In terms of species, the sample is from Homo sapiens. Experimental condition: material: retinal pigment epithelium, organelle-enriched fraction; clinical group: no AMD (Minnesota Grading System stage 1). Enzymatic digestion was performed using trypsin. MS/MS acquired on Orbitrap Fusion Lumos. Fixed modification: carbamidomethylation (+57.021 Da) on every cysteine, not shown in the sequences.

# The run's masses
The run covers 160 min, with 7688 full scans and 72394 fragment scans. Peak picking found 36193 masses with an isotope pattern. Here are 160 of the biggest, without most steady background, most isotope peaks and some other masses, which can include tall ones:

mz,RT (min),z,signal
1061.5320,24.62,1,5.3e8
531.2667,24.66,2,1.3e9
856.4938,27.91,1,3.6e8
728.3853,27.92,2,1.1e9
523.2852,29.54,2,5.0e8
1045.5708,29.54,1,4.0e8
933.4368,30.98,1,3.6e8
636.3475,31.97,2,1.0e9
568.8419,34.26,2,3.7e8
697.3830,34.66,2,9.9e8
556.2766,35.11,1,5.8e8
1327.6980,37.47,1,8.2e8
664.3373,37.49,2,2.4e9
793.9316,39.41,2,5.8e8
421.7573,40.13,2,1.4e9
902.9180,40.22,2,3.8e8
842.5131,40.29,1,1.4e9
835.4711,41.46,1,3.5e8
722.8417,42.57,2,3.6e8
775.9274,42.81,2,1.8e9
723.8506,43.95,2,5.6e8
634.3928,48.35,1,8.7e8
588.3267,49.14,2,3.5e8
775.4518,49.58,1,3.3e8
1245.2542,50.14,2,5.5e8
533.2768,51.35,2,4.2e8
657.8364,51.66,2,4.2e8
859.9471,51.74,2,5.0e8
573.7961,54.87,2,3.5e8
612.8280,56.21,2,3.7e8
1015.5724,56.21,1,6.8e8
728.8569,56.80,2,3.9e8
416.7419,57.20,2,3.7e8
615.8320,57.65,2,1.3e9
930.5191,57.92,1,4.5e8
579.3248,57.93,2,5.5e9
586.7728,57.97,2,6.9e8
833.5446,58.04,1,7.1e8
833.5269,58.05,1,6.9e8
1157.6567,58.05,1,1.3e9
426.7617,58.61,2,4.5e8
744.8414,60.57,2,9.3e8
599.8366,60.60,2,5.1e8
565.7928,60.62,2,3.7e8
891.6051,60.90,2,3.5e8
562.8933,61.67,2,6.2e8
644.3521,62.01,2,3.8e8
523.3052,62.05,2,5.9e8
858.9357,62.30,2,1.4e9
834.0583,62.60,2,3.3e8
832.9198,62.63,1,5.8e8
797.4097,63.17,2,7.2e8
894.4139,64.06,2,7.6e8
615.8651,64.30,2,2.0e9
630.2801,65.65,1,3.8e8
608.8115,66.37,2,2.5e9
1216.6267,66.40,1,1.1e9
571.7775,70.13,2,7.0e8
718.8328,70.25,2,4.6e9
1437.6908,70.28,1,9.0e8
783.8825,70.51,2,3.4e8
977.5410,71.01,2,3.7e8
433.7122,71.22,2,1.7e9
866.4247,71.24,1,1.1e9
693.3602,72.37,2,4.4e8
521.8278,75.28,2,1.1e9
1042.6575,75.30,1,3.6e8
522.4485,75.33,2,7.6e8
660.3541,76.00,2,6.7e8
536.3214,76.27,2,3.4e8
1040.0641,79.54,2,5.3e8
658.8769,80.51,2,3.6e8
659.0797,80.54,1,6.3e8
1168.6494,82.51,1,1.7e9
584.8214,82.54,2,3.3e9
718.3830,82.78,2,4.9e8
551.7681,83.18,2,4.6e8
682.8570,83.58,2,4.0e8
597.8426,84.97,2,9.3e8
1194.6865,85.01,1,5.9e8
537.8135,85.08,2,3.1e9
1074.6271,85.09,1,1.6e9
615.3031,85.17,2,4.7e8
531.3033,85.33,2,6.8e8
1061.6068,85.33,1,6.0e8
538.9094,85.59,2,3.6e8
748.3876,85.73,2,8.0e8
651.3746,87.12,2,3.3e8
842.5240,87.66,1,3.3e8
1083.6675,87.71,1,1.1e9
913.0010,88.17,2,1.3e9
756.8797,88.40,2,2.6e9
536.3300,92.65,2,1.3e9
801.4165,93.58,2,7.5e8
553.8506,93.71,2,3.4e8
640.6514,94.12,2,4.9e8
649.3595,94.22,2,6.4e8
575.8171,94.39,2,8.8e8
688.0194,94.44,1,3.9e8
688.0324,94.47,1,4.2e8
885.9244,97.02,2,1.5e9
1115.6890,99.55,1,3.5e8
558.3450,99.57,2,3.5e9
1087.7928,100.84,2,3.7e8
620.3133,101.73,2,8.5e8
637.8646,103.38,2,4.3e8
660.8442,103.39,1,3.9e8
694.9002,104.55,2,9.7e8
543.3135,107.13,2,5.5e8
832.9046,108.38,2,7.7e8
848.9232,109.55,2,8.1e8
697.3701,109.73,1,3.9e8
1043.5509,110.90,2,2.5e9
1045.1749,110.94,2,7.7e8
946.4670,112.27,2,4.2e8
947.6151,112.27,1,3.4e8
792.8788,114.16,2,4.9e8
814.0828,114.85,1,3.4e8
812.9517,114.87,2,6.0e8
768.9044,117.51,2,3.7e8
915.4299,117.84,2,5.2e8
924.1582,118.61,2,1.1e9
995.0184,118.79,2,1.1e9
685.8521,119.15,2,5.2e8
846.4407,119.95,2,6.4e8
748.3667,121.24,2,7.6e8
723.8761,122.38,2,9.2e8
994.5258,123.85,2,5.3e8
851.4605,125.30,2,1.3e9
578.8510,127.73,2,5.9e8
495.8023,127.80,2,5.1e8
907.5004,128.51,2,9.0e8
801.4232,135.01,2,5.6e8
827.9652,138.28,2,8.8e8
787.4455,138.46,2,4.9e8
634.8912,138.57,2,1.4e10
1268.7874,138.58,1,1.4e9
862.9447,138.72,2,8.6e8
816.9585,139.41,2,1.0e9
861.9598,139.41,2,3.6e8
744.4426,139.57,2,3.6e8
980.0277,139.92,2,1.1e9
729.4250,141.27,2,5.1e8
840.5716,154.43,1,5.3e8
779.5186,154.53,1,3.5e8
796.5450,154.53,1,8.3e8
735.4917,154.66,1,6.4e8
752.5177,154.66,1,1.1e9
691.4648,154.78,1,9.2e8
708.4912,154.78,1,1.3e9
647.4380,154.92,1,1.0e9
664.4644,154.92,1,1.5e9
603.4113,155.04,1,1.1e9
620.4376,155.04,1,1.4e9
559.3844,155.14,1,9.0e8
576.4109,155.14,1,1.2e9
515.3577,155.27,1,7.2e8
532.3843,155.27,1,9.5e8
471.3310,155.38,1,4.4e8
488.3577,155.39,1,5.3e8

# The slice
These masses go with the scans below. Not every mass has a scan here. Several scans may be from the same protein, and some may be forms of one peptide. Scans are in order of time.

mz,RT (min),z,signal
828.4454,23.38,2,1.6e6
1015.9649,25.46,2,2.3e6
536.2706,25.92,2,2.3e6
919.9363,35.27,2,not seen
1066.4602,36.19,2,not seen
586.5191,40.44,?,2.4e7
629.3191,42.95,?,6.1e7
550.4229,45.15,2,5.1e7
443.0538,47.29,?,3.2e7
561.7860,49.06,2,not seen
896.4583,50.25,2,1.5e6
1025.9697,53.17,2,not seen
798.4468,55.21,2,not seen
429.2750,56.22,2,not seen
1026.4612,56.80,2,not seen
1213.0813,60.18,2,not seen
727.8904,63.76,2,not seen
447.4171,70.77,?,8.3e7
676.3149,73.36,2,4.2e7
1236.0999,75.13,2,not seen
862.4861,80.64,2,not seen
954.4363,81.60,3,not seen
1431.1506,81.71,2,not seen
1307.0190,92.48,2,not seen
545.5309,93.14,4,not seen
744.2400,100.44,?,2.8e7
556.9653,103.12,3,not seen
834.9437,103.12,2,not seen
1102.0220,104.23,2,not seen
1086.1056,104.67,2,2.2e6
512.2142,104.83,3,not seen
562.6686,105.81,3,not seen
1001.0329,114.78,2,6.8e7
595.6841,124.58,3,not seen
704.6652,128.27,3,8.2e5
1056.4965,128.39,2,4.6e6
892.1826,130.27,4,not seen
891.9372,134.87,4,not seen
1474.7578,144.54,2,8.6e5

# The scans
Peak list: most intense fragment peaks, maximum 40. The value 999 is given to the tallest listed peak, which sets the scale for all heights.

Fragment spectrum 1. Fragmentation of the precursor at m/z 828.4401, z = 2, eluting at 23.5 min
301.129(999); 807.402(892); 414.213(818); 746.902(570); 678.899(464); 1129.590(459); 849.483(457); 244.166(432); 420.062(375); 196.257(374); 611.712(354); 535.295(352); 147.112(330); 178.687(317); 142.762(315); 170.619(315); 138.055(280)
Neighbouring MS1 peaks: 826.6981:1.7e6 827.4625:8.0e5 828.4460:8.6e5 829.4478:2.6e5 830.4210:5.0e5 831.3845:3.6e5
Ions assigned:
| m/z | ion |
|---|---|
| 147.11 | y1 +K |
| 244.17 | y2 +P |
| 807.40 | y7 |
| 1129.59 | y10 +GHK |
| 746.90 | y13 2+ +HLL |
| 301.13 | b2 +YH |
| 414.21 | b3 +L |
| 849.48 | b7 |
Interpretation: YHLLGHKPSQHNPK (confident, 99%)
From: Ubiquitin carboxyl-terminal hydrolase 30 (USP30, Q70CQ3)

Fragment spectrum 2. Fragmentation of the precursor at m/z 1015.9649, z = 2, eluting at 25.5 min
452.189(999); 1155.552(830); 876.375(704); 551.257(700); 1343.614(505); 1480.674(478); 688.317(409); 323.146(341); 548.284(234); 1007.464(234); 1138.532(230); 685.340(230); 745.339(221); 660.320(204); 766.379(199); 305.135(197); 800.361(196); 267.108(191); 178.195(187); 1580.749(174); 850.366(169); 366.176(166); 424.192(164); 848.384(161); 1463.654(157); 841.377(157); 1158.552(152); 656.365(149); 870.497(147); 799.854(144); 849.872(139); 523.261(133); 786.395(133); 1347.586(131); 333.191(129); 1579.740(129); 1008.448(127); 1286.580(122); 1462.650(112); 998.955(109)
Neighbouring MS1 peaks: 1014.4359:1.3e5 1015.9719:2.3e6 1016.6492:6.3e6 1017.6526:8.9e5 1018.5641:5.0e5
Ions assigned:
| m/z | ion |
|---|---|
| 333.19 | y2 +WK |
| 548.28 | y4 +NT |
| 685.34 | y5 +H |
| 786.40 | y6 +T |
| 1155.55 | y10 |
| 1343.61 | y12 +GM |
| 1480.67 | y13 +H |
| 1579.74 | y14 +V |
| 323.15 | b3 +GQH |
| 452.19 | b4 +E |
| 551.26 | b5 +V |
| 688.32 | b6 +H |
| 745.34 | b7 +G |
| 876.38 | b8 +M |
| 849.87 | b16 2+ |
| 1138.53 | y10-NH3 |
| 1462.65 | y13-H2O |
| 1463.65 | y13-NH3 |
| 305.14 | b3-H2O |
| 424.19 | a4 |
| 523.26 | a5 |
| 660.32 | a6 |
| 848.38 | a8 |
| 267.11 | int HE |
| 366.18 | int HEV |
| 850.37 | b16 2+ isotope |
| 1580.75 | y14 isotope |
Interpretation: GQHEVHGMPSANTHNTWK (confident, 99%)
From: Stromal cell-derived factor 2-like protein 1 (SDF2L1, Q9HCN8)

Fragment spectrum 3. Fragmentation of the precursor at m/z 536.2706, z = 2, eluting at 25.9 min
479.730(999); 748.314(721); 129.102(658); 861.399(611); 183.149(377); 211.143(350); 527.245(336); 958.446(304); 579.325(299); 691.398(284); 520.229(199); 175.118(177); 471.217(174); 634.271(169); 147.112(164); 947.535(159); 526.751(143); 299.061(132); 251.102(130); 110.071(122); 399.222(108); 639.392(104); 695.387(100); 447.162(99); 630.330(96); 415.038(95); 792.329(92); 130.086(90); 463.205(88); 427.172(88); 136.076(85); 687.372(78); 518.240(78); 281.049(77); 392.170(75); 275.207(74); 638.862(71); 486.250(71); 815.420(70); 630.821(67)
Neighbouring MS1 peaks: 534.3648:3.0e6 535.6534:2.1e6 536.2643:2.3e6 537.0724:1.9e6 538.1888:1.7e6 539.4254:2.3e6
Ions assigned:
| m/z | ion |
|---|---|
| 175.12 | y1 +R |
| 392.17 | y3 +GC |
| 463.21 | y4 +A |
| 520.23 | y5 +G |
| 634.27 | y6 +N |
| 748.31 | y7 +N |
| 861.40 | y8 +L |
| 958.45 | y9 +P |
| 479.73 | y9 2+ |
| 211.14 | b2 +IP |
| 471.22 | y9-NH3 2+ |
| 183.15 | a2 |
Interpretation: IPLNNGAGCR (confident, 99%)
From: Endoplasmic reticulum-Golgi intermediate compartment protein 1 (ERGIC1, Q969X5)

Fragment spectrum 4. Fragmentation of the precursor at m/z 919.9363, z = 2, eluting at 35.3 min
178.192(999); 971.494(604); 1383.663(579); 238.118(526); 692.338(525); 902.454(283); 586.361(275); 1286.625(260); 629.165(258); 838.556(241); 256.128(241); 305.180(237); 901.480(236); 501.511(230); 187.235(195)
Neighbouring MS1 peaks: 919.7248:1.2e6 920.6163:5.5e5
Ions assigned:
| m/z | ion |
|---|---|
| 305.18 | y3 +GTK |
| 586.36 | y6 +PAL |
| 971.49 | y10 |
| 1286.63 | y15 |
| 1383.66 | y16 +P |
| 692.34 | y16 2+ |
| 238.12 | int PSA-H2O |
| 256.13 | int PSA |
Interpretation: AEPSAPGGGGSPGACPALGTK (probable, 90%)
From: Reticulon-3 (RTN3, O95197)

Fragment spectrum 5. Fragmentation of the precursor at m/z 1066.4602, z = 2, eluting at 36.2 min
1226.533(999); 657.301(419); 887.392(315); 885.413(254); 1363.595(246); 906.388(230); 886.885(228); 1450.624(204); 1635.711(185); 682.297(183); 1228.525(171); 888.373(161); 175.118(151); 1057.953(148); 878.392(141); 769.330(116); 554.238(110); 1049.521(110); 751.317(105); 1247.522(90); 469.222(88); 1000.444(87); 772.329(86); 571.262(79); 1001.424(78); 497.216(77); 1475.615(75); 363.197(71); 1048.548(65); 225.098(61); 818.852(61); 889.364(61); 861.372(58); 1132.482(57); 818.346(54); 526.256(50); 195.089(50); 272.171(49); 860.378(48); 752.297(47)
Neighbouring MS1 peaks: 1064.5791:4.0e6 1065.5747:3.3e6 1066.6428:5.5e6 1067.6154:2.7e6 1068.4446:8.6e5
Ions assigned:
| m/z | ion |
|---|---|
| 175.12 | y1 +R |
| 363.20 | y3 +ST |
| 526.26 | y4 +Y |
| 657.30 | y5 +M |
| 772.33 | y6 +D |
| 885.41 | y7 +I |
| 1000.44 | y8 +D |
| 1226.53 | y10 +PE |
| 1363.60 | y11 +H |
| 1450.62 | y12 +S |
| 1635.71 | y14 +GQ |
| 886.89 | y15 2+ +H |
| 497.22 | b4 |
| 554.24 | b5 +G |
| 682.30 | b6 +Q |
| 769.33 | b7 +S |
| 906.39 | b8 +H |
| 1132.48 | b10 +PE |
| 1247.52 | b11 +D |
| 1475.62 | b13 +ID |
| 751.32 | b7-H2O |
| 752.30 | b7-NH3 |
| 888.37 | b8-H2O |
| 889.36 | b8-NH3 |
| 469.22 | a4 |
| 878.39 | a8 |
| 1057.95 | precursor-NH3 2+ |
| 195.09 | int HG |
| 225.10 | int SH |
| 887.39 | y15 2+ isotope |
Interpretation: LMDHGQSHPEDIDMYSTR (confident, 99%)
From: MICOS complex subunit MIC27 (APOOL, Q6UXV4)

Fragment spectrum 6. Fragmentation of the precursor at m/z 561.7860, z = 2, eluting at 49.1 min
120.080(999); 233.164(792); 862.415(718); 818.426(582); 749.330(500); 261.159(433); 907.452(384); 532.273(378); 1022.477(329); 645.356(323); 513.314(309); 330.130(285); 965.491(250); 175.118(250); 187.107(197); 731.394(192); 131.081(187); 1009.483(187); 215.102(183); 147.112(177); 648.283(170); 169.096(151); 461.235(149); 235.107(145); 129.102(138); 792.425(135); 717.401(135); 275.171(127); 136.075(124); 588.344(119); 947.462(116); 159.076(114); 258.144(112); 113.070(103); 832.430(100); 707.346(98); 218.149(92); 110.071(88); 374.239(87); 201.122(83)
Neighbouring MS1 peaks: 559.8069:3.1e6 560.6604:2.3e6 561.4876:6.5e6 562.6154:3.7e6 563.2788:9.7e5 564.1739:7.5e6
Ions assigned:
| m/z | ion |
|---|---|
| 147.11 | y1 +K |
| 275.17 | y2 +Q |
| 648.28 | y5 +EED |
| 749.33 | y6 +T |
| 862.42 | y7 +L |
| 1009.48 | y8 +F |
| 261.16 | b2 +LF |
| 374.24 | b3 +L |
| 129.10 | y1-H2O |
| 258.14 | y2-NH3 |
| 233.16 | a2 |
| 120.08 | imm F |
Interpretation: LFLTEEDQK (confident, 99%)
From: Transient receptor potential cation channel subfamily M member 7 (TRPM7, Q96QT4)

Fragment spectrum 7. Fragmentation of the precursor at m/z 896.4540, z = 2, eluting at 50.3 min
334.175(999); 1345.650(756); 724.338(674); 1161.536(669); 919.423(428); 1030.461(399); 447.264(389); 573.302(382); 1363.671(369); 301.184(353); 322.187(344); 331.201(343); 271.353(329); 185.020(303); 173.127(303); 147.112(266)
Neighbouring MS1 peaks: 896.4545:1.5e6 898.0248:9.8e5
Ions assigned:
| m/z | ion |
|---|---|
| 147.11 | y1 +K |
| 573.30 | y5 |
| 919.42 | y8 +CSV |
| 1161.54 | y10 +NQ |
| 1345.65 | y12 +AL |
| 334.18 | b3 +AVY |
| 447.26 | b4 +L |
| 1030.46 | y9-NH3 |
Interpretation: AVYLALNQCSVSTTHK (probable, 90%)
From: V-type proton ATPase 116 kDa subunit a 3 (TCIRG1, Q13488)

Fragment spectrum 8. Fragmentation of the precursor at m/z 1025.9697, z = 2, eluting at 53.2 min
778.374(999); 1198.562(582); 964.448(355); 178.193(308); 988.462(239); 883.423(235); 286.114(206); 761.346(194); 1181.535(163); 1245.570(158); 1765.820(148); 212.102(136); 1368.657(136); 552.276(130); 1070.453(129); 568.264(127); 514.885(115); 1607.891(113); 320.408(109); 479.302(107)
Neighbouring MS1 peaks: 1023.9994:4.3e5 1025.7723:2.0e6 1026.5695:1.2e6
Ions assigned:
| m/z | ion |
|---|---|
| 552.28 | y4 |
| 778.37 | y6 +PE |
| 964.45 | y7 +W |
| 1198.56 | y9 +PH |
| 1368.66 | y11 +GL |
| 1765.82 | y15 |
| 883.42 | y15 2+ |
| 286.11 | b3 +NGN |
| 761.35 | y6-NH3 |
| 1181.54 | y9-NH3 |
| 1070.45 | b11-NH3 |
| 212.10 | int NP |
Interpretation: NGNPNGEGLPHWPEYNQK (probable, 90%)
From: Liver carboxylesterase 1 (CES1, P23141)

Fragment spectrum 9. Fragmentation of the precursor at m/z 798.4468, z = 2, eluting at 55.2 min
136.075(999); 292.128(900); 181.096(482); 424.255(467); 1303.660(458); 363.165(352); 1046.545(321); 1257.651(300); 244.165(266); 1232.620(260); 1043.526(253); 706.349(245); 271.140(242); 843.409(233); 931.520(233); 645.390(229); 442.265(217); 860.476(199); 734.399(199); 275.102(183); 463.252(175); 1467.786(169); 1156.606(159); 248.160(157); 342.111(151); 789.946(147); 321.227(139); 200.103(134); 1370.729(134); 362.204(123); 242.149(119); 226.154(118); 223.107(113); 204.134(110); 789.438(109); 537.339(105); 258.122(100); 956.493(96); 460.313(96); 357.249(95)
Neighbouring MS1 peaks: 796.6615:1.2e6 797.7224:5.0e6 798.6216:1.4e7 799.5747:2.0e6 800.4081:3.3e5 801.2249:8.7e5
Ions assigned:
| m/z | ion |
|---|---|
| 204.13 | y2 +GK |
| 362.20 | y4 +GT |
| 463.25 | y5 +T |
| 706.35 | y7 +GW |
| 843.41 | y8 +H |
| 956.49 | y9 +L |
| 1043.53 | y10 +S |
| 1156.61 | y11 +L |
| 1257.65 | y12 +T |
| 1370.73 | y13 +L |
| 1467.79 | y14 +P |
| 734.40 | y14 2+ |
| 226.15 | b2 +KP |
| 321.23 | b3-H2O |
| 789.44 | precursor-H2O 2+ |
| 789.95 | precursor-H2O 2+ isotope |
Interpretation: KPLTLSLHGWTGTGK (confident, 99%)
From: Torsin-1A (TOR1A, O14656)
Likely co-fragmented peptide: YQAWDASQGQLVTK, charge 2, m/z 797.89; its peaks: y2 248.16, b2 292.13, b3 363.17, y4 460.31, y6 645.39, y8 860.48, y9 931.52, y10 1046.55, y11 1232.62, y12 1303.66

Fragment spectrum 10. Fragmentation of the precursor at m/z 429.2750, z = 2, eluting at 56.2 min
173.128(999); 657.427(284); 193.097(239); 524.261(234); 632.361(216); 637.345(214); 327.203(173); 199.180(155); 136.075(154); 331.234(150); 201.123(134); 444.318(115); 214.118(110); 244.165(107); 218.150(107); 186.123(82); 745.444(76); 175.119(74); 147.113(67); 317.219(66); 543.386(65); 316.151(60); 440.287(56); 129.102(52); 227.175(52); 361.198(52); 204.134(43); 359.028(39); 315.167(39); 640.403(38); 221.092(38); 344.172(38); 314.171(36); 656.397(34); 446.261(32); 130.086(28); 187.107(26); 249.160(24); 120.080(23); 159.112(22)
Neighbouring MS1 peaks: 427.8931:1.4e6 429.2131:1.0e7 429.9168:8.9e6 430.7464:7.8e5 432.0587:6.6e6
Ions assigned:
| m/z | ion |
|---|---|
| 147.11 | y1 +K |
| 218.15 | y2 +A |
| 331.23 | y3 +I |
| 444.32 | y4 +I |
| 543.39 | y5 +V |
| 315.17 | b3 +VQS |
| 640.40 | b6 +VII |
| 129.10 | y1-H2O |
| 130.09 | y1-NH3 |
| 201.12 | y2-NH3 |
Interpretation: VQSVIIAK (possible, 50%) or GVGTIVIAK (possible, 45%)
The evidence is split between these peptides.
From: MICOS complex subunit MIC27 (APOOL, Q6UXV4), if the peptide is right

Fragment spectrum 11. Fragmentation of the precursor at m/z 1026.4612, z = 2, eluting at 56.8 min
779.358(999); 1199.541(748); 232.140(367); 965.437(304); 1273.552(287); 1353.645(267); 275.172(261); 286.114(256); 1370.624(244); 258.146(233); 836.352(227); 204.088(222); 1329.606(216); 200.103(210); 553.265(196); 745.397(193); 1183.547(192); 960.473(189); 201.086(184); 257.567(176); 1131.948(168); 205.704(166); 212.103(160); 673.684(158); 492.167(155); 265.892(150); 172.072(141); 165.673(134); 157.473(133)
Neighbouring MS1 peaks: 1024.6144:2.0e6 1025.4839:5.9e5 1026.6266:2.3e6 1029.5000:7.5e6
Against scan 8, the neutral mass is about 0.98 Da heavier. The peaks in common include scan 8's b3. Moved by the same mass: that scan's y4 to 553.27, y6 to 779.36, y7 to 965.44, y9 to 1199.54.
Ions assigned:
| m/z | ion |
|---|---|
| 275.17 | y2 +QK |
| 553.27 | y4 +YN(+0.98) |
| 779.36 | y6 +PE |
| 965.44 | y7 +W |
| 1199.54 | y9 +PH |
| 172.07 | b2 +NG |
| 286.11 | b3 +N |
| 1370.62 | b13 |
| 258.15 | y2-NH3 |
| 836.35 | b9-NH3 |
| 212.10 | int NP |
Interpretation: NGNPNGEGLPHWPEYN(+0.98)QK (probable, 90%)
From: Liver carboxylesterase 1 (CES1, P23141)

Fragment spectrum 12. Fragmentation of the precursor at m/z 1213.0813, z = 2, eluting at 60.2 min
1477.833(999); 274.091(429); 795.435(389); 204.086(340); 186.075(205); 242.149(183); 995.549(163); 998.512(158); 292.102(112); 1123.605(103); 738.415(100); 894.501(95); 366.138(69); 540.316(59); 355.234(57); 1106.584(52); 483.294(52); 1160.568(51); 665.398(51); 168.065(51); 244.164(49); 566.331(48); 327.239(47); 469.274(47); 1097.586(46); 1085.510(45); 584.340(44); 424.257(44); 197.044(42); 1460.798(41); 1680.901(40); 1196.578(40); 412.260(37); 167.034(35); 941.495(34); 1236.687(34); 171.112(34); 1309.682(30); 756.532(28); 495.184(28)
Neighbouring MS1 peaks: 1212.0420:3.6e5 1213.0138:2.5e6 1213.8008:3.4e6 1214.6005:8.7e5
Ions assigned:
| m/z | ion |
|---|---|
| 244.16 | y2 +PK |
| 412.26 | y4 +PA |
| 469.27 | y5 +G |
| 540.32 | y6 +A |
| 738.42 | y8 +PT |
| 795.44 | y9 +G |
| 894.50 | y10 +V |
| 995.55 | y11 +T |
| 1123.61 | y12 +Q |
| 1236.69 | y13 +L |
| 171.11 | b2 +VA |
| 242.15 | b3 +A |
| 355.23 | b4 +L |
| 483.29 | b5 +Q |
| 584.34 | b6 +T |
| 1106.58 | y12-NH3 |
| 566.33 | b6-H2O |
| 665.40 | b7-H2O |
| 327.24 | a4 |
| 168.07 | oxonium HexNAc-2H2O |
| 186.08 | oxonium HexNAc-H2O |
| 204.09 | oxonium HexNAc |
| 274.09 | oxonium NeuAc-H2O |
| 292.10 | oxonium NeuAc |
| 366.14 | oxonium HexHexNAc |
| 1477.83 | Y0 |
| 1680.90 | Y1 |
Interpretation: VAALQTVGPTAGPAPK, carrying O-linked sugar of composition HexNAc1Hex1NeuAc2 (+947.323 Da) at an undetermined site (probable, 90%)
From: Uncharacterized protein KIAA2013 (KIAA2013, Q8IYS2)

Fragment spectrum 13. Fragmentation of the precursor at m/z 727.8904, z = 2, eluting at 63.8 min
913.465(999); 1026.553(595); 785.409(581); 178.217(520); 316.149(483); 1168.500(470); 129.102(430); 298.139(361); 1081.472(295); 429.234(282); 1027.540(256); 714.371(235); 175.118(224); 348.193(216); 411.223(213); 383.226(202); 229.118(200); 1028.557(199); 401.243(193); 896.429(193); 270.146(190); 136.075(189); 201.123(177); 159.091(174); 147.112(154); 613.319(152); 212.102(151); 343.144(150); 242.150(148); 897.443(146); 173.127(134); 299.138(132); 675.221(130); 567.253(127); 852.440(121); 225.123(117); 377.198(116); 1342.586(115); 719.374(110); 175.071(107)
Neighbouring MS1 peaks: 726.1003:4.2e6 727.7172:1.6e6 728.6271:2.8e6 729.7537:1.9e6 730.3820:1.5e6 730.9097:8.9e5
Ions assigned:
| m/z | ion |
|---|---|
| 175.12 | y1 +R |
| 377.20 | y3 +AM |
| 613.32 | y5 +HV |
| 714.37 | y6 +T |
| 785.41 | y7 +A |
| 913.47 | y8 +Q |
| 1026.55 | y9 +I |
| 229.12 | b2 +LD |
| 316.15 | b3 +S |
| 429.23 | b4 +L |
| 896.43 | y8-NH3 |
| 298.14 | b3-H2O |
| 411.22 | b4-H2O |
| 201.12 | a2 |
| 719.37 | precursor-NH3 2+ |
| 242.15 | int IQ |
Interpretation: LDSLIQATHVAMR (confident, 99%)
From: Tectonic-2 (TCTN2, Q96GX1)

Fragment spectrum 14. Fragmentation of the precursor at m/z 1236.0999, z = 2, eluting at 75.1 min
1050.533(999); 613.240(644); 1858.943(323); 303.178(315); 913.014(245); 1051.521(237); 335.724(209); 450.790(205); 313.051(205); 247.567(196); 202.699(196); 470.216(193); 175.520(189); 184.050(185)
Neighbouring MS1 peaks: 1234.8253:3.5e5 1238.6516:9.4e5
Ions assigned:
| m/z | ion |
|---|---|
| 303.18 | y2 +QR |
| 1050.53 | y9 |
| 1858.94 | y17 |
| 613.24 | b6 |
Interpretation: SAMAHDPISPVLSDPHLDAVDQR (possible, 60%)
From: Glycosaminoglycan xylosylkinase (FAM20B, O75063), if the peptide is right

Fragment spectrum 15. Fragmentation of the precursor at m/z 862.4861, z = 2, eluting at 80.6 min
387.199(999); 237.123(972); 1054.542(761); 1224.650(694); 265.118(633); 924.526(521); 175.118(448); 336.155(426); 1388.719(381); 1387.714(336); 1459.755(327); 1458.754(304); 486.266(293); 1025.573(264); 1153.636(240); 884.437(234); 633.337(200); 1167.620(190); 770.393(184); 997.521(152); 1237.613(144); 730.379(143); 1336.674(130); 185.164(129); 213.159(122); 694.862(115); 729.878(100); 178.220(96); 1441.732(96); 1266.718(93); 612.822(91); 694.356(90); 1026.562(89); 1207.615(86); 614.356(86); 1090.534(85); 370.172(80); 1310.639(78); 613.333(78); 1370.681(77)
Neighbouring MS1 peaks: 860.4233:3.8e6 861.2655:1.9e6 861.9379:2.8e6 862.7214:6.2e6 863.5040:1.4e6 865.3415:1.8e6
Ions assigned:
| m/z | ion |
|---|---|
| 175.12 | y1 +R |
| 614.36 | y6 |
| 924.53 | y9 +PVN |
| 1025.57 | y10 +T |
| 1153.64 | y11 +Q |
| 1266.72 | y12 +L |
| 213.16 | b2 +LV |
| 387.20 | y4-NH3 |
| 185.16 | a2 |
Interpretation: LVASSLQTPVNPITGAR (probable, 90%)
From: Protein FAM161A (FAM161A, Q3B820)

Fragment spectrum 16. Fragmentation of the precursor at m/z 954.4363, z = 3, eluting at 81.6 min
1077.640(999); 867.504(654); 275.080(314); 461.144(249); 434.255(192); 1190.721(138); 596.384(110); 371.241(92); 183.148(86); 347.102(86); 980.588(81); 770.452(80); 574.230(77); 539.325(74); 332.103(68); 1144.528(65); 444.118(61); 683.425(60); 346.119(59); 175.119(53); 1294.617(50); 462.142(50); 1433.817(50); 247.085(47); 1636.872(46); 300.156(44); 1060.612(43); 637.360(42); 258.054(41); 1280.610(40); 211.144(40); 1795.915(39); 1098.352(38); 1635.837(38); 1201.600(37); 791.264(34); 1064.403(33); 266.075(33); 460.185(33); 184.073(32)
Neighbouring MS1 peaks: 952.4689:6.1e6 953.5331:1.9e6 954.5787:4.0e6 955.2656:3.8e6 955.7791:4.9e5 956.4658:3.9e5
Ions assigned:
| m/z | ion |
|---|---|
| 175.12 | y1 +R |
| 371.24 | y3 +PV |
| 596.38 | y5 +PK |
| 683.43 | y6 +S |
| 770.45 | y7 +S |
| 867.50 | y8 +P |
| 434.26 | y8 2+ |
| 980.59 | y9 +L |
| 1077.64 | y10 +P |
| 539.33 | y10 2+ |
| 1190.72 | y11 +L |
| 1433.82 | y13 +NE |
| 1795.92 | y16 +CSD |
| 275.08 | b2 +NC |
| 332.10 | b3 +G |
| 461.14 | b4 +E |
| 574.23 | b5 +I |
| 1060.61 | y10-NH3 |
| 258.05 | b2-NH3 |
| 444.12 | b4-NH3 |
| 247.09 | a2 |
| 183.15 | int LP-CO |
| 211.14 | int LP |
| 300.16 | int GEI |
| 346.12 | int CNA |
| 347.10 | int CGE |
| 460.19 | int CGEI |
Interpretation: NCGEIFCNACSDNELPLPSSPKPVR (confident, 99%)
From: RUN and FYVE domain-containing protein 2 (RUFY2, Q8WXA3)

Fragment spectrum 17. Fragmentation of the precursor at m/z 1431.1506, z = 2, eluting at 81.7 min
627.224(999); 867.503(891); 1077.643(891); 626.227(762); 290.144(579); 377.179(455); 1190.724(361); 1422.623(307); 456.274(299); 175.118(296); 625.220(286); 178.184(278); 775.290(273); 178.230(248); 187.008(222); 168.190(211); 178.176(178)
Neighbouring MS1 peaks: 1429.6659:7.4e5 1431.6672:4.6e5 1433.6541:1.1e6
The same neutral mass as scan 16, at another charge and at about the same time. The peaks in common include scan 16's y1, y8, y10 and y11.
Ions assigned:
| m/z | ion |
|---|---|
| 175.12 | y1 +R |
| 867.50 | y8 |
| 1077.64 | y10 +PL |
| 1190.72 | y11 +L |
| 1422.62 | precursor-NH3 2+ |
Interpretation: NCGEIFCNACSDNELPLPSSPKPVR (possible, 60%)
From: RUN and FYVE domain-containing protein 2 (RUFY2, Q8WXA3), if the peptide is right

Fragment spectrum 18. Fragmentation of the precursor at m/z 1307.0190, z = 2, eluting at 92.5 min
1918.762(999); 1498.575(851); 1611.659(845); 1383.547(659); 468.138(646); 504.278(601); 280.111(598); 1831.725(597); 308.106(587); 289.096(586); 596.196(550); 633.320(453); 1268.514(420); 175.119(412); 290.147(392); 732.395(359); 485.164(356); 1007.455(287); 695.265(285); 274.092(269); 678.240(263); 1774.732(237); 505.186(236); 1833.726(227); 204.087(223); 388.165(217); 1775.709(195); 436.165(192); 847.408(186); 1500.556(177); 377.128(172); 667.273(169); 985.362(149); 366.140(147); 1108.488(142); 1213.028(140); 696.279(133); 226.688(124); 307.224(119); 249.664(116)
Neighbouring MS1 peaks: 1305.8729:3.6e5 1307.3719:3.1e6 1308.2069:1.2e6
Ions assigned:
| m/z | ion |
|---|---|
| 175.12 | y1 +R |
| 290.15 | y2 +D |
| 504.28 | y4 +TI |
| 633.32 | y5 +E |
| 732.40 | y6 +V |
| 847.41 | y7 +D |
| 1007.46 | y8 +C |
| 1108.49 | y9 +T |
| 1268.51 | y10 +C |
| 1383.55 | y11 +D |
| 1498.58 | y12 +D |
| 1611.66 | y13 +L |
| 1774.73 | y14 +Y |
| 1831.73 | y15 +G |
| 1918.76 | y16 +S |
| 308.11 | b2 +CF |
| 468.14 | b3 +C |
| 596.20 | b4 +Q |
| 695.27 | b5 +V |
| 678.24 | b5-NH3 |
| 985.36 | b8-NH3 |
| 280.11 | a2 |
| 289.10 | int CQ |
| 388.17 | int CQV |
| 436.17 | int FCQ |
Interpretation: CFCQVSGYLDDCTCDVETIDR (confident, 99%)
From: ERO1-like protein alpha (ERO1A, Q96HE7)

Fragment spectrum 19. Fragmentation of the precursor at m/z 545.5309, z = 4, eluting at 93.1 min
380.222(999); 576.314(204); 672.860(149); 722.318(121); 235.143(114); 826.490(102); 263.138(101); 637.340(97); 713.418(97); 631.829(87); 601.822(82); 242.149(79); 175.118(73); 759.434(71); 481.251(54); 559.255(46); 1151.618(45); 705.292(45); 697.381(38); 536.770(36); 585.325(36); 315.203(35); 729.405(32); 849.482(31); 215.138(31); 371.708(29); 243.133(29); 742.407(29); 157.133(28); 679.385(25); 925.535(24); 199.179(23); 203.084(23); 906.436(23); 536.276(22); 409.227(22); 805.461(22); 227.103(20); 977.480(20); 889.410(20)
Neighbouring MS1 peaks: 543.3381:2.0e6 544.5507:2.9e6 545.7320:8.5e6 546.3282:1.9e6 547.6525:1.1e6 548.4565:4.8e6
Ions assigned:
| m/z | ion |
|---|---|
| 175.12 | y1 +R |
| 409.23 | y3 +PH |
| 759.43 | y6 +PPR |
| 380.22 | y6 2+ |
| 481.25 | y8 2+ +SD |
| 601.82 | y10 2+ +LQ |
| 637.34 | y11 2+ +A |
| 672.86 | y12 2+ +A |
| 729.41 | y13 2+ +L |
| 203.08 | b2 +MA |
| 559.26 | b5 +LEN |
| 722.32 | b6 +Y |
| 906.44 | b8 +LA |
| 977.48 | b9 +A |
| 742.41 | y6-NH3 |
| 371.71 | y6-NH3 2+ |
| 536.28 | y9-H2O 2+ |
| 536.77 | y9-NH3 2+ |
| 705.29 | b6-NH3 |
| 889.41 | b8-NH3 |
| 215.14 | int LE-CO |
| 242.15 | int LQ |
| 243.13 | int LE |
| 585.33 | int PPRPH |
Interpretation: MALENYLAALQSDPPRPHR (confident, 99%)
From: Amyloid beta precursor like protein 2 (APLP2, Q06481)

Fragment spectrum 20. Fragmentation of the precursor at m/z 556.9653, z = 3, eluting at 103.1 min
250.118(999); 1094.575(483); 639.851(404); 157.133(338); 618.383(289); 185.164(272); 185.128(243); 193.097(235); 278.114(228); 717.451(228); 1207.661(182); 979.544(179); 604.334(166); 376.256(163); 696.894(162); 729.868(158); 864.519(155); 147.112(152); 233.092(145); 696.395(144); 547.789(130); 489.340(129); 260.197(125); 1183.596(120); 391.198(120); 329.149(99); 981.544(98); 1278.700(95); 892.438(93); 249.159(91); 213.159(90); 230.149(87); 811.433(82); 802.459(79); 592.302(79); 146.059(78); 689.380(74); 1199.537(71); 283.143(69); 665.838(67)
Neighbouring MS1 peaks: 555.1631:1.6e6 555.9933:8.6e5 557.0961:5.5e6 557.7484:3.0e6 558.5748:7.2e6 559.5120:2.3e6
Ions assigned:
| m/z | ion |
|---|---|
| 147.11 | y1 +K |
| 376.26 | y3 +TK |
| 489.34 | y4 +I |
| 618.38 | y5 +E |
| 717.45 | y6 +V |
| 864.52 | y7 +F |
| 979.54 | y8 +D |
| 1094.58 | y9 +D |
| 547.79 | y9 2+ |
| 1207.66 | y10 +L |
| 604.33 | y10 2+ |
| 1278.70 | y11 +A |
| 639.85 | y11 2+ |
| 696.40 | y12 2+ +I |
| 278.11 | b2 +NY |
| 391.20 | b3 +I |
| 250.12 | a2 |
| 157.13 | int IA-CO |
| 185.13 | int IA |
| 230.15 | int TK |
| 696.89 | y12 2+ isotope |
Interpretation: NYIALDDFVEITKK (confident, 99%)
From: Wolframin (WFS1, O76024)

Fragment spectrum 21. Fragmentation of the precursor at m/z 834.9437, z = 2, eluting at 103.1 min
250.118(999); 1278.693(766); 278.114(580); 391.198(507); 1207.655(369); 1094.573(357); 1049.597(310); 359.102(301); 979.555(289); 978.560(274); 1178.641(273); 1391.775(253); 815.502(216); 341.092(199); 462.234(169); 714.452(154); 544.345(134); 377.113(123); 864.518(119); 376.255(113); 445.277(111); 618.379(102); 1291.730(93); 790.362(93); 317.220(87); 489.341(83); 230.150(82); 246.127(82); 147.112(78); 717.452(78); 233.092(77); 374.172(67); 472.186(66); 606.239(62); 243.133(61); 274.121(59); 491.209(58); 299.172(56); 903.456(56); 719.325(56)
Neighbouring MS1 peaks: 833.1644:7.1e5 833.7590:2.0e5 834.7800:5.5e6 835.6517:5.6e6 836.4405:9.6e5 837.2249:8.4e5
Same neutral mass as scan 20, in a different charge state and at about the same time. Recurring here: that scan's y3, y4, y5, y6, y7, y9, y10 and y11.
Ions assigned:
| m/z | ion |
|---|---|
| 147.11 | y1 +K |
| 376.26 | y3 +TK |
| 489.34 | y4 +I |
| 618.38 | y5 +E |
| 717.45 | y6 +V |
| 864.52 | y7 +F |
| 1094.57 | y9 +DD |
| 1207.66 | y10 +L |
| 1278.69 | y11 +A |
| 1391.78 | y12 +I |
| 278.11 | b2 +NY |
| 391.20 | b3 +I |
| 462.23 | b4 +A |
| 374.17 | b3-NH3 |
| 250.12 | a2 |
| 230.15 | int TK |
| 243.13 | int EI |
Interpretation: NYIALDDFVEITKK (confident, 99%)
From: Wolframin (WFS1, O76024)
Likely co-fragmented peptide: ESCLEAYTGIVQGLK, charge 2, m/z 834.42; its peaks: y3 317.22, b3 377.11, y4 445.28, y5 544.35, y7 714.45, y8 815.50, y9 978.56, y10 1049.60, y11 1178.64, y12 1291.73

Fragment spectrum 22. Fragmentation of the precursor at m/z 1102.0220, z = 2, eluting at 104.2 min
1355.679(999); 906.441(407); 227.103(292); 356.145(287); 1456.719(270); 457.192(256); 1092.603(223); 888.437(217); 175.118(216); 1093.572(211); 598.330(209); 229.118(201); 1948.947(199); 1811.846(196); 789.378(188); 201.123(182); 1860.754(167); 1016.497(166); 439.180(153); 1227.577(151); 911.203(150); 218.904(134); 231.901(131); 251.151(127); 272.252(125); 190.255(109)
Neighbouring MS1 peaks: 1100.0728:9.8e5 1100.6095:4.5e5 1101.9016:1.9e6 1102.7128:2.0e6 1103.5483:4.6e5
Ions assigned:
| m/z | ion |
|---|---|
| 789.38 | y7 |
| 888.44 | y8 +V |
| 1016.50 | y10 +GA |
| 1355.68 | y13 +PEL |
| 1456.72 | y14 +T |
| 1811.85 | y17 +PEE |
| 906.44 | y17 2+ |
| 229.12 | b2 +EV |
| 201.12 | a2 |
| 227.10 | int PE |
| 356.15 | int PEE |
| 457.19 | int PEET |
Interpretation: EVYPEETPELGAVMHAMATK (probable, 90%)
From: Glycosaminoglycan xylosylkinase (FAM20B, O75063)

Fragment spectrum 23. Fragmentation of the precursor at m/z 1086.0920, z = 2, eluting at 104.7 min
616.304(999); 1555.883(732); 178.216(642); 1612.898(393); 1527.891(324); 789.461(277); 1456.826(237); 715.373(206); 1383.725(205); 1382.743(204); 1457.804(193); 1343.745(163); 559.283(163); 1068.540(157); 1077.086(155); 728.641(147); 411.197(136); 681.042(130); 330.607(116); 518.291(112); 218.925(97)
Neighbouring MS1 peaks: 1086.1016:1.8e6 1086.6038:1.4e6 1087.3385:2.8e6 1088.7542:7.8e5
Ions assigned:
| m/z | ion |
|---|---|
| 559.28 | y6 |
| 616.30 | y7 +G |
| 715.37 | y8 +V |
| 789.46 | b7 |
| 1456.83 | b14 |
| 1555.88 | b15 +V |
| 1612.90 | b16 +G |
| 1527.89 | a15 |
| 1077.09 | precursor-H2O 2+ |
Interpretation: GLTFTLRPGEVTALVGPNGSGK (possible, 60%)
From: Antigen peptide transporter 1 (TAP1, Q03518) (or a close relative), if the peptide is right

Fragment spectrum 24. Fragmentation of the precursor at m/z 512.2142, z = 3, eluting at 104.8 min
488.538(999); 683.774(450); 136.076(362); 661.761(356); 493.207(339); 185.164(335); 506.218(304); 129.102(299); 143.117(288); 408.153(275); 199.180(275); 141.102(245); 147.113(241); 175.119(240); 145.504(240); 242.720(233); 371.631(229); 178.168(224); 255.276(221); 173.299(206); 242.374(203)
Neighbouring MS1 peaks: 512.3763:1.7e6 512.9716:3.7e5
Ions assigned: no assignments
Interpretation: not identified

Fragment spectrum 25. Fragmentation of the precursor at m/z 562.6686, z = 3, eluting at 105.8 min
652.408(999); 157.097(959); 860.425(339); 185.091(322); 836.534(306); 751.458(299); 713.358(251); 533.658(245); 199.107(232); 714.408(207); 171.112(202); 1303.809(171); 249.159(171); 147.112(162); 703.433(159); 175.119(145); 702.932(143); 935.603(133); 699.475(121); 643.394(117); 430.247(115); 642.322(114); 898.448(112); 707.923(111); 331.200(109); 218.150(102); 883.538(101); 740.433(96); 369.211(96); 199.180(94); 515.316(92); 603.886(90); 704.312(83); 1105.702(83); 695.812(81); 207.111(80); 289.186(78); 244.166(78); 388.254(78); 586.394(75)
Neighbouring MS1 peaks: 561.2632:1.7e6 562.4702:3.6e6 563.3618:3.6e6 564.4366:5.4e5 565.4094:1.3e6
Ions assigned:
| m/z | ion |
|---|---|
| 147.11 | y1 +K |
| 218.15 | y2 +A |
| 289.19 | y3 +A |
| 388.25 | y4 +V |
| 244.17 | y5 2+ +V |
| 586.39 | y6 +V |
| 699.48 | y7 +L |
| 836.53 | y8 +H |
| 935.60 | y9 +V |
| 1105.70 | y11 +GL |
| 603.89 | y12 2+ +T |
| 1303.81 | y13 +P |
| 652.41 | y13 2+ |
| 702.93 | y14 2+ +T |
| 751.46 | y15 2+ +P |
| 533.66 | y16 3+ +P |
| 185.09 | b2 +SP |
| 157.10 | a2 |
| 171.11 | int GL |
| 199.11 | int PT |
| 369.21 | int PTGL |
| 703.43 | y14 2+ isotope |
Interpretation: SPPTPTGLVHLVVVAAK (confident, 99%)
From: Uncharacterized protein KIAA2013 (KIAA2013, Q8IYS2)
Likely co-fragmented peptide: RQELDAFLAQALSPK, charge 3, m/z 562.98; its peaks: y3 331.20, y5 515.32, b5 642.32, b6 713.36, b7 860.43

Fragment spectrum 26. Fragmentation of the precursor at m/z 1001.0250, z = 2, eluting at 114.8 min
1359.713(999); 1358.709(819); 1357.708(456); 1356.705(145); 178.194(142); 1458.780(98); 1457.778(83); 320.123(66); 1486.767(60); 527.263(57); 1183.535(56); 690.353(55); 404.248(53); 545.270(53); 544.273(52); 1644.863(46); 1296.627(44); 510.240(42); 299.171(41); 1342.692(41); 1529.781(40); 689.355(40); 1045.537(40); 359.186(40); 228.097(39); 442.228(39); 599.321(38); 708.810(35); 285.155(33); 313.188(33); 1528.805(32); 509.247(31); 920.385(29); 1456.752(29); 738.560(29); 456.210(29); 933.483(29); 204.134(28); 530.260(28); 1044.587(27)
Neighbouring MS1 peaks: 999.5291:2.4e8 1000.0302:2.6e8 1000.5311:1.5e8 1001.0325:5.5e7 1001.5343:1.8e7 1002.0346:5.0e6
Ions assigned:
| m/z | ion |
|---|---|
| 933.48 | y8 |
| 1357.71 | y12 |
| 1456.75 | y13 +V |
| 1644.86 | y15 +ST |
| 544.27 | b5 |
| 527.26 | y9-NH3 2+ |
| 1358.71 | y12 isotope |
| 1359.71 | y12 2nd isotope |
Interpretation: QLNSTVSSLHSRVDSLEK as its M+1 isotope (possible, 45%)
From: RUN and FYVE domain-containing protein 2 (RUFY2, Q8WXA3), if the peptide is right

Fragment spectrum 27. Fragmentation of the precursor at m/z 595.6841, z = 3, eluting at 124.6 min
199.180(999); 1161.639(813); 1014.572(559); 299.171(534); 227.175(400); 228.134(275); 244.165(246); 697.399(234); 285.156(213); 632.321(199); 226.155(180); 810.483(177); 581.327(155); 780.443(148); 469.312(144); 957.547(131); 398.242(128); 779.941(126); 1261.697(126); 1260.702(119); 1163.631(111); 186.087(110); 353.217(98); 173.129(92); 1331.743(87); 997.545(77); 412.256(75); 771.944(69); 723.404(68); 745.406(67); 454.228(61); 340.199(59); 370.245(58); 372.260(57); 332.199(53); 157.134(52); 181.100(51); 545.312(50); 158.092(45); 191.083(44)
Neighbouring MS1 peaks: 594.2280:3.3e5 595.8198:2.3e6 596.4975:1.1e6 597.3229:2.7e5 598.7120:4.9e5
Ions assigned:
| m/z | ion |
|---|---|
| 244.17 | y2 +PK |
| 372.26 | y3 +K |
| 469.31 | y4 +P |
| 697.40 | y6 +NN |
| 810.48 | y7 +I |
| 957.55 | y8 +F |
| 1014.57 | y9 +G |
| 1161.64 | y10 +F |
| 581.33 | y10 2+ |
| 1260.70 | y11 +V |
| 1331.74 | y12 +A |
| 723.40 | y13 2+ +N |
| 779.94 | y14 2+ +L |
| 227.18 | b2 +II |
| 226.16 | y2-H2O |
| 997.55 | y9-NH3 |
| 199.18 | a2 |
| 158.09 | int NA-CO |
| 186.09 | int NA |
| 228.13 | int LN |
| 285.16 | int NAV |
| 299.17 | int LNA |
| 340.20 | int NPK |
| 398.24 | int LNAV |
| 412.26 | int ILNA |
| 780.44 | y14 2+ isotope |
| 1261.70 | y11 isotope |
Interpretation: IILNAVFGFINNPKPK (confident, 99%)
From: Torsin-1A (TOR1A, O14656)

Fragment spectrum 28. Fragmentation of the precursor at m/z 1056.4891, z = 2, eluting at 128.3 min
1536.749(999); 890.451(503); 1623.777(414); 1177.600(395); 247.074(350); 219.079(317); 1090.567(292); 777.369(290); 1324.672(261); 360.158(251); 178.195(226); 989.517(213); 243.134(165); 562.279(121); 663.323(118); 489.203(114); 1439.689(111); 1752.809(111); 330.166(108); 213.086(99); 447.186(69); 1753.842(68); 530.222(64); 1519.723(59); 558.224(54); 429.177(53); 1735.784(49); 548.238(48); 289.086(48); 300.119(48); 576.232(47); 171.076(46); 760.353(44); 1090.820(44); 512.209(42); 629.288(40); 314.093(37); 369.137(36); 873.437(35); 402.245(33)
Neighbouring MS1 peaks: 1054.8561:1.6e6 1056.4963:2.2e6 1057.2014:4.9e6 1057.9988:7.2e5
Ions assigned:
| m/z | ion |
|---|---|
| 402.25 | y3 +LNR |
| 562.28 | y4 +C |
| 663.32 | y5 +T |
| 777.37 | y6 +N |
| 890.45 | y7 +L |
| 989.52 | y8 +V |
| 1090.57 | y9 +T |
| 1177.60 | y10 +S |
| 1324.67 | y11 +F |
| 1439.69 | y12 +D |
| 1536.75 | y13 +P |
| 1623.78 | y14 +S |
| 1752.81 | y15 +E |
| 247.07 | b2 +DM |
| 360.16 | b3 +L |
| 489.20 | b4 +E |
| 576.23 | b5 +S |
| 1519.72 | y13-NH3 |
| 1735.78 | y15-NH3 |
| 558.22 | b5-H2O |
| 219.08 | a2 |
| 548.24 | a5 |
| 213.09 | int PD |
| 243.13 | int LE |
| 300.12 | int SPD |
| 330.17 | int LES |
| 447.19 | int SPDF |
Interpretation: DMLESPDFSTVLNTCLNR (confident, 99%)
From: Peroxisomal biogenesis factor 3 (PEX3, P56589)

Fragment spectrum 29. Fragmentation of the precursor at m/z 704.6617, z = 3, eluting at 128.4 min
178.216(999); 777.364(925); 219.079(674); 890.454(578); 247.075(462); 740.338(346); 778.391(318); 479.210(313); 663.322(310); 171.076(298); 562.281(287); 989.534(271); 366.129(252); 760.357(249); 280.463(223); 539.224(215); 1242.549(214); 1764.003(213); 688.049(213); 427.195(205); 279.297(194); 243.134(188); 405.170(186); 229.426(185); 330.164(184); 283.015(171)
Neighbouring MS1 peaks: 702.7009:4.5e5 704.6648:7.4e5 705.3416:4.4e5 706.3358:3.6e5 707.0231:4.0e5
The same neutral mass as scan 28, at another charge and at about the same time. The peaks in common include that scan's b2, y4, y5, y6, y7 and y8.
Ions assigned:
| m/z | ion |
|---|---|
| 562.28 | y4 |
| 663.32 | y5 +T |
| 777.36 | y6 +N |
| 890.45 | y7 +L |
| 989.53 | y8 +V |
| 247.08 | b2 +DM |
| 760.36 | y13-NH3 2+ |
| 219.08 | a2 |
| 243.13 | int LE |
| 330.16 | int LES |
Interpretation: DMLESPDFSTVLNTCLNR (probable, 90%)
From: Peroxisomal biogenesis factor 3 (PEX3, P56589)

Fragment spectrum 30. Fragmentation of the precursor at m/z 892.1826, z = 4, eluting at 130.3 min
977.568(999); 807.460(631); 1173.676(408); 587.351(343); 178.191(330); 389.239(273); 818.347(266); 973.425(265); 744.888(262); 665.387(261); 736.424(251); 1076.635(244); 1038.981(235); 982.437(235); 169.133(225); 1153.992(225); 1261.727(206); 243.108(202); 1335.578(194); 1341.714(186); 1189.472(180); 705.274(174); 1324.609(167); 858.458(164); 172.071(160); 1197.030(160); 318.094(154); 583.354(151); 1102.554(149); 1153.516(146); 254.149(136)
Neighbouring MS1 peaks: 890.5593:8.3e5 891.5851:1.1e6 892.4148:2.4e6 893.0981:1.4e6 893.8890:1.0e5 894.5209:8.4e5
Ions assigned:
| m/z | ion |
|---|---|
| 389.24 | y3 +LEK |
| 665.39 | y5 +YI |
| 736.42 | y6 +A |
| 807.46 | y7 +A |
| 977.57 | y9 +GL |
| 1076.64 | y10 +V |
| 1173.68 | y11 +P |
| 587.35 | y11 2+ |
| 705.27 | b6 |
| 818.35 | b7 +I |
| 1335.58 | b11 |
| 1153.52 | b21 2+ |
| 1197.03 | b22 2+ +S |
| 1189.47 | b10-H2O |
| 973.43 | b18-NH3 2+ |
| 254.15 | int PVG |
| 318.09 | int N(+0.98)DS |
Interpretation: ESGYMHIQCTKPDTVGSALN(+0.98)DSPVGLAAYILEK (possible, 40%) or ESGYMHIQ(+0.98)CTKPDTVGSALNDSPVGLAAYILEK (unlikely, 30%)
Positional isomers that this scan does not fully resolve.
From: Epoxide hydrolase 1 (EPHX1, P07099), if the peptide is right

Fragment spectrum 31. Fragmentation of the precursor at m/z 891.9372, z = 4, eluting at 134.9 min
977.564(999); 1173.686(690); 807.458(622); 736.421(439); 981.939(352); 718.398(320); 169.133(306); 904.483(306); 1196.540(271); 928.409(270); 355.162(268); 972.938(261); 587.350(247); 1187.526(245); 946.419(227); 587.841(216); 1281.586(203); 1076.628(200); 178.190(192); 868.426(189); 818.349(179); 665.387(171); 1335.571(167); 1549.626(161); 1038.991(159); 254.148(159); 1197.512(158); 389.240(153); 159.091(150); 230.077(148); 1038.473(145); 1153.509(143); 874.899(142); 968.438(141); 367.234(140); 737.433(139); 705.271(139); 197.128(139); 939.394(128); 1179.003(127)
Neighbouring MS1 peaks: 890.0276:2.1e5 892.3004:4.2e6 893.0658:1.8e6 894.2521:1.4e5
Ions assigned:
| m/z | ion |
|---|---|
| 389.24 | y3 +LEK |
| 665.39 | y5 +YI |
| 736.42 | y6 +A |
| 807.46 | y7 +A |
| 977.56 | y9 +GL |
| 1076.63 | y10 +V |
| 1173.69 | y11 +P |
| 587.35 | y11 2+ |
| 705.27 | b6 |
| 818.35 | b7 +I |
| 946.42 | b8 +Q |
| 1335.57 | b11 +CTK |
| 981.94 | b18 2+ |
| 1038.47 | b19 2+ +L |
| 1196.54 | b22 2+ +NDS |
| 928.41 | b8-H2O |
| 972.94 | b18-H2O 2+ |
| 1187.53 | b22-H2O 2+ |
| 169.13 | int PV-CO |
| 197.13 | int PV |
| 230.08 | int ND |
| 254.15 | int PVG |
| 367.23 | int PVGL |
Interpretation: ESGYMHIQCTKPDTVGSALNDSPVGLAAYILEK (probable, 90%)
From: Epoxide hydrolase 1 (EPHX1, P07099)

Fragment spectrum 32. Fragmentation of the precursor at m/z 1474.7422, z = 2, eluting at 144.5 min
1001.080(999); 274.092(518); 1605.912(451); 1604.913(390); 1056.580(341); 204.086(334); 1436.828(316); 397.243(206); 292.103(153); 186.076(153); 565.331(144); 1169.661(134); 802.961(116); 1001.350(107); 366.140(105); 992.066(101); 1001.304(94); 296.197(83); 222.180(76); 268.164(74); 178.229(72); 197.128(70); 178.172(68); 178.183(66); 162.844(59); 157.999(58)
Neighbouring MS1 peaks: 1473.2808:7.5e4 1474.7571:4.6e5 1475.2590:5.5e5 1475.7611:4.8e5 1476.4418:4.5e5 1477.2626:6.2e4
Ions assigned: no assignments
Interpretation: no confident match

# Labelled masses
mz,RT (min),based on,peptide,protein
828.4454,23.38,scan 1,YHLLGHKPSQHNPK,USP30
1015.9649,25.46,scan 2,GQHEVHGMPSANTHNTWK,SDF2L1
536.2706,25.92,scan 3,IPLNNGAGCR,ERGIC1
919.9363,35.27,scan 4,AEPSAPGGGGSPGACPALGTK,RTN3
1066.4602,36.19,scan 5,LMDHGQSHPEDIDMYSTR,APOOL
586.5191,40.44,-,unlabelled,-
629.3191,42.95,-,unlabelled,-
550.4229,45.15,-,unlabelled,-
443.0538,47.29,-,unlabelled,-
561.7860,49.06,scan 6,LFLTEEDQK,TRPM7
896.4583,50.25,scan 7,AVYLALNQCSVSTTHK,TCIRG1
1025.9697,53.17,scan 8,NGNPNGEGLPHWPEYNQK,CES1
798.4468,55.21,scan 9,KPLTLSLHGWTGTGK,TOR1A
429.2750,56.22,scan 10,VQSVIIAK (uncertain),"APOOL, if the peptide is right"
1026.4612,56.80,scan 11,NGNPNGEGLPHWPEYN(+0.98)QK,CES1
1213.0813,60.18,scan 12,VAALQTVGPTAGPAPK with O-linked sugar of composition HexNAc1Hex1NeuAc2 (+947.323 Da); the site is not settled,KIAA2013
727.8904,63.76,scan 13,LDSLIQATHVAMR,TCTN2
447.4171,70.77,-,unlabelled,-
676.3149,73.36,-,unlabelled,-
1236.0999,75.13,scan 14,SAMAHDPISPVLSDPHLDAVDQR (uncertain),"FAM20B, if the peptide is right"
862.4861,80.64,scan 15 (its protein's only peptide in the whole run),LVASSLQTPVNPITGAR,FAM161A (rests on one peptide)
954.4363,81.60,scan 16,NCGEIFCNACSDNELPLPSSPKPVR,RUFY2
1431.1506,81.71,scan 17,NCGEIFCNACSDNELPLPSSPKPVR (uncertain),"RUFY2, if the peptide is right"
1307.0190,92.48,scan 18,CFCQVSGYLDDCTCDVETIDR,ERO1A
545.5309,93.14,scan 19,MALENYLAALQSDPPRPHR,APLP2
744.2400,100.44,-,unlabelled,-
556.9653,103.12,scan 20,NYIALDDFVEITKK,WFS1
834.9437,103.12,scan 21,NYIALDDFVEITKK,WFS1
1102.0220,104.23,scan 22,EVYPEETPELGAVMHAMATK,FAM20B
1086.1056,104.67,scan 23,GLTFTLRPGEVTALVGPNGSGK (uncertain),"TAP1 (or a close relative), if the peptide is right"
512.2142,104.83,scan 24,unlabelled,-
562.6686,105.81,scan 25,SPPTPTGLVHLVVVAAK,KIAA2013
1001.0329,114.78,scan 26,QLNSTVSSLHSRVDSLEK as its M+1 isotope (only a guess),"RUFY2, if the peptide is right"
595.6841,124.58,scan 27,IILNAVFGFINNPKPK,TOR1A
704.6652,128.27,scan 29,DMLESPDFSTVLNTCLNR,PEX3
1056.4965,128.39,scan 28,DMLESPDFSTVLNTCLNR,PEX3
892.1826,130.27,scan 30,ESGYMHIQCTKPDTVGSALN(+0.98)DSPVGLAAYILEK (only a guess),"EPHX1, if the peptide is right"
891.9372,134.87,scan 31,ESGYMHIQCTKPDTVGSALNDSPVGLAAYILEK,EPHX1
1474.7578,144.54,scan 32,unlabelled,-

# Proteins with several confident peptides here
- Scans 9 and 27: 2 peptides of Torsin-1A (TOR1A, O14656). These scans cover residues 78-108 of its 332 residues.
- Scans 12 and 25: 2 peptides of Uncharacterized protein KIAA2013 (KIAA2013, Q8IYS2). These scans cover residues 215-230 and 251-267 of its 634 residues.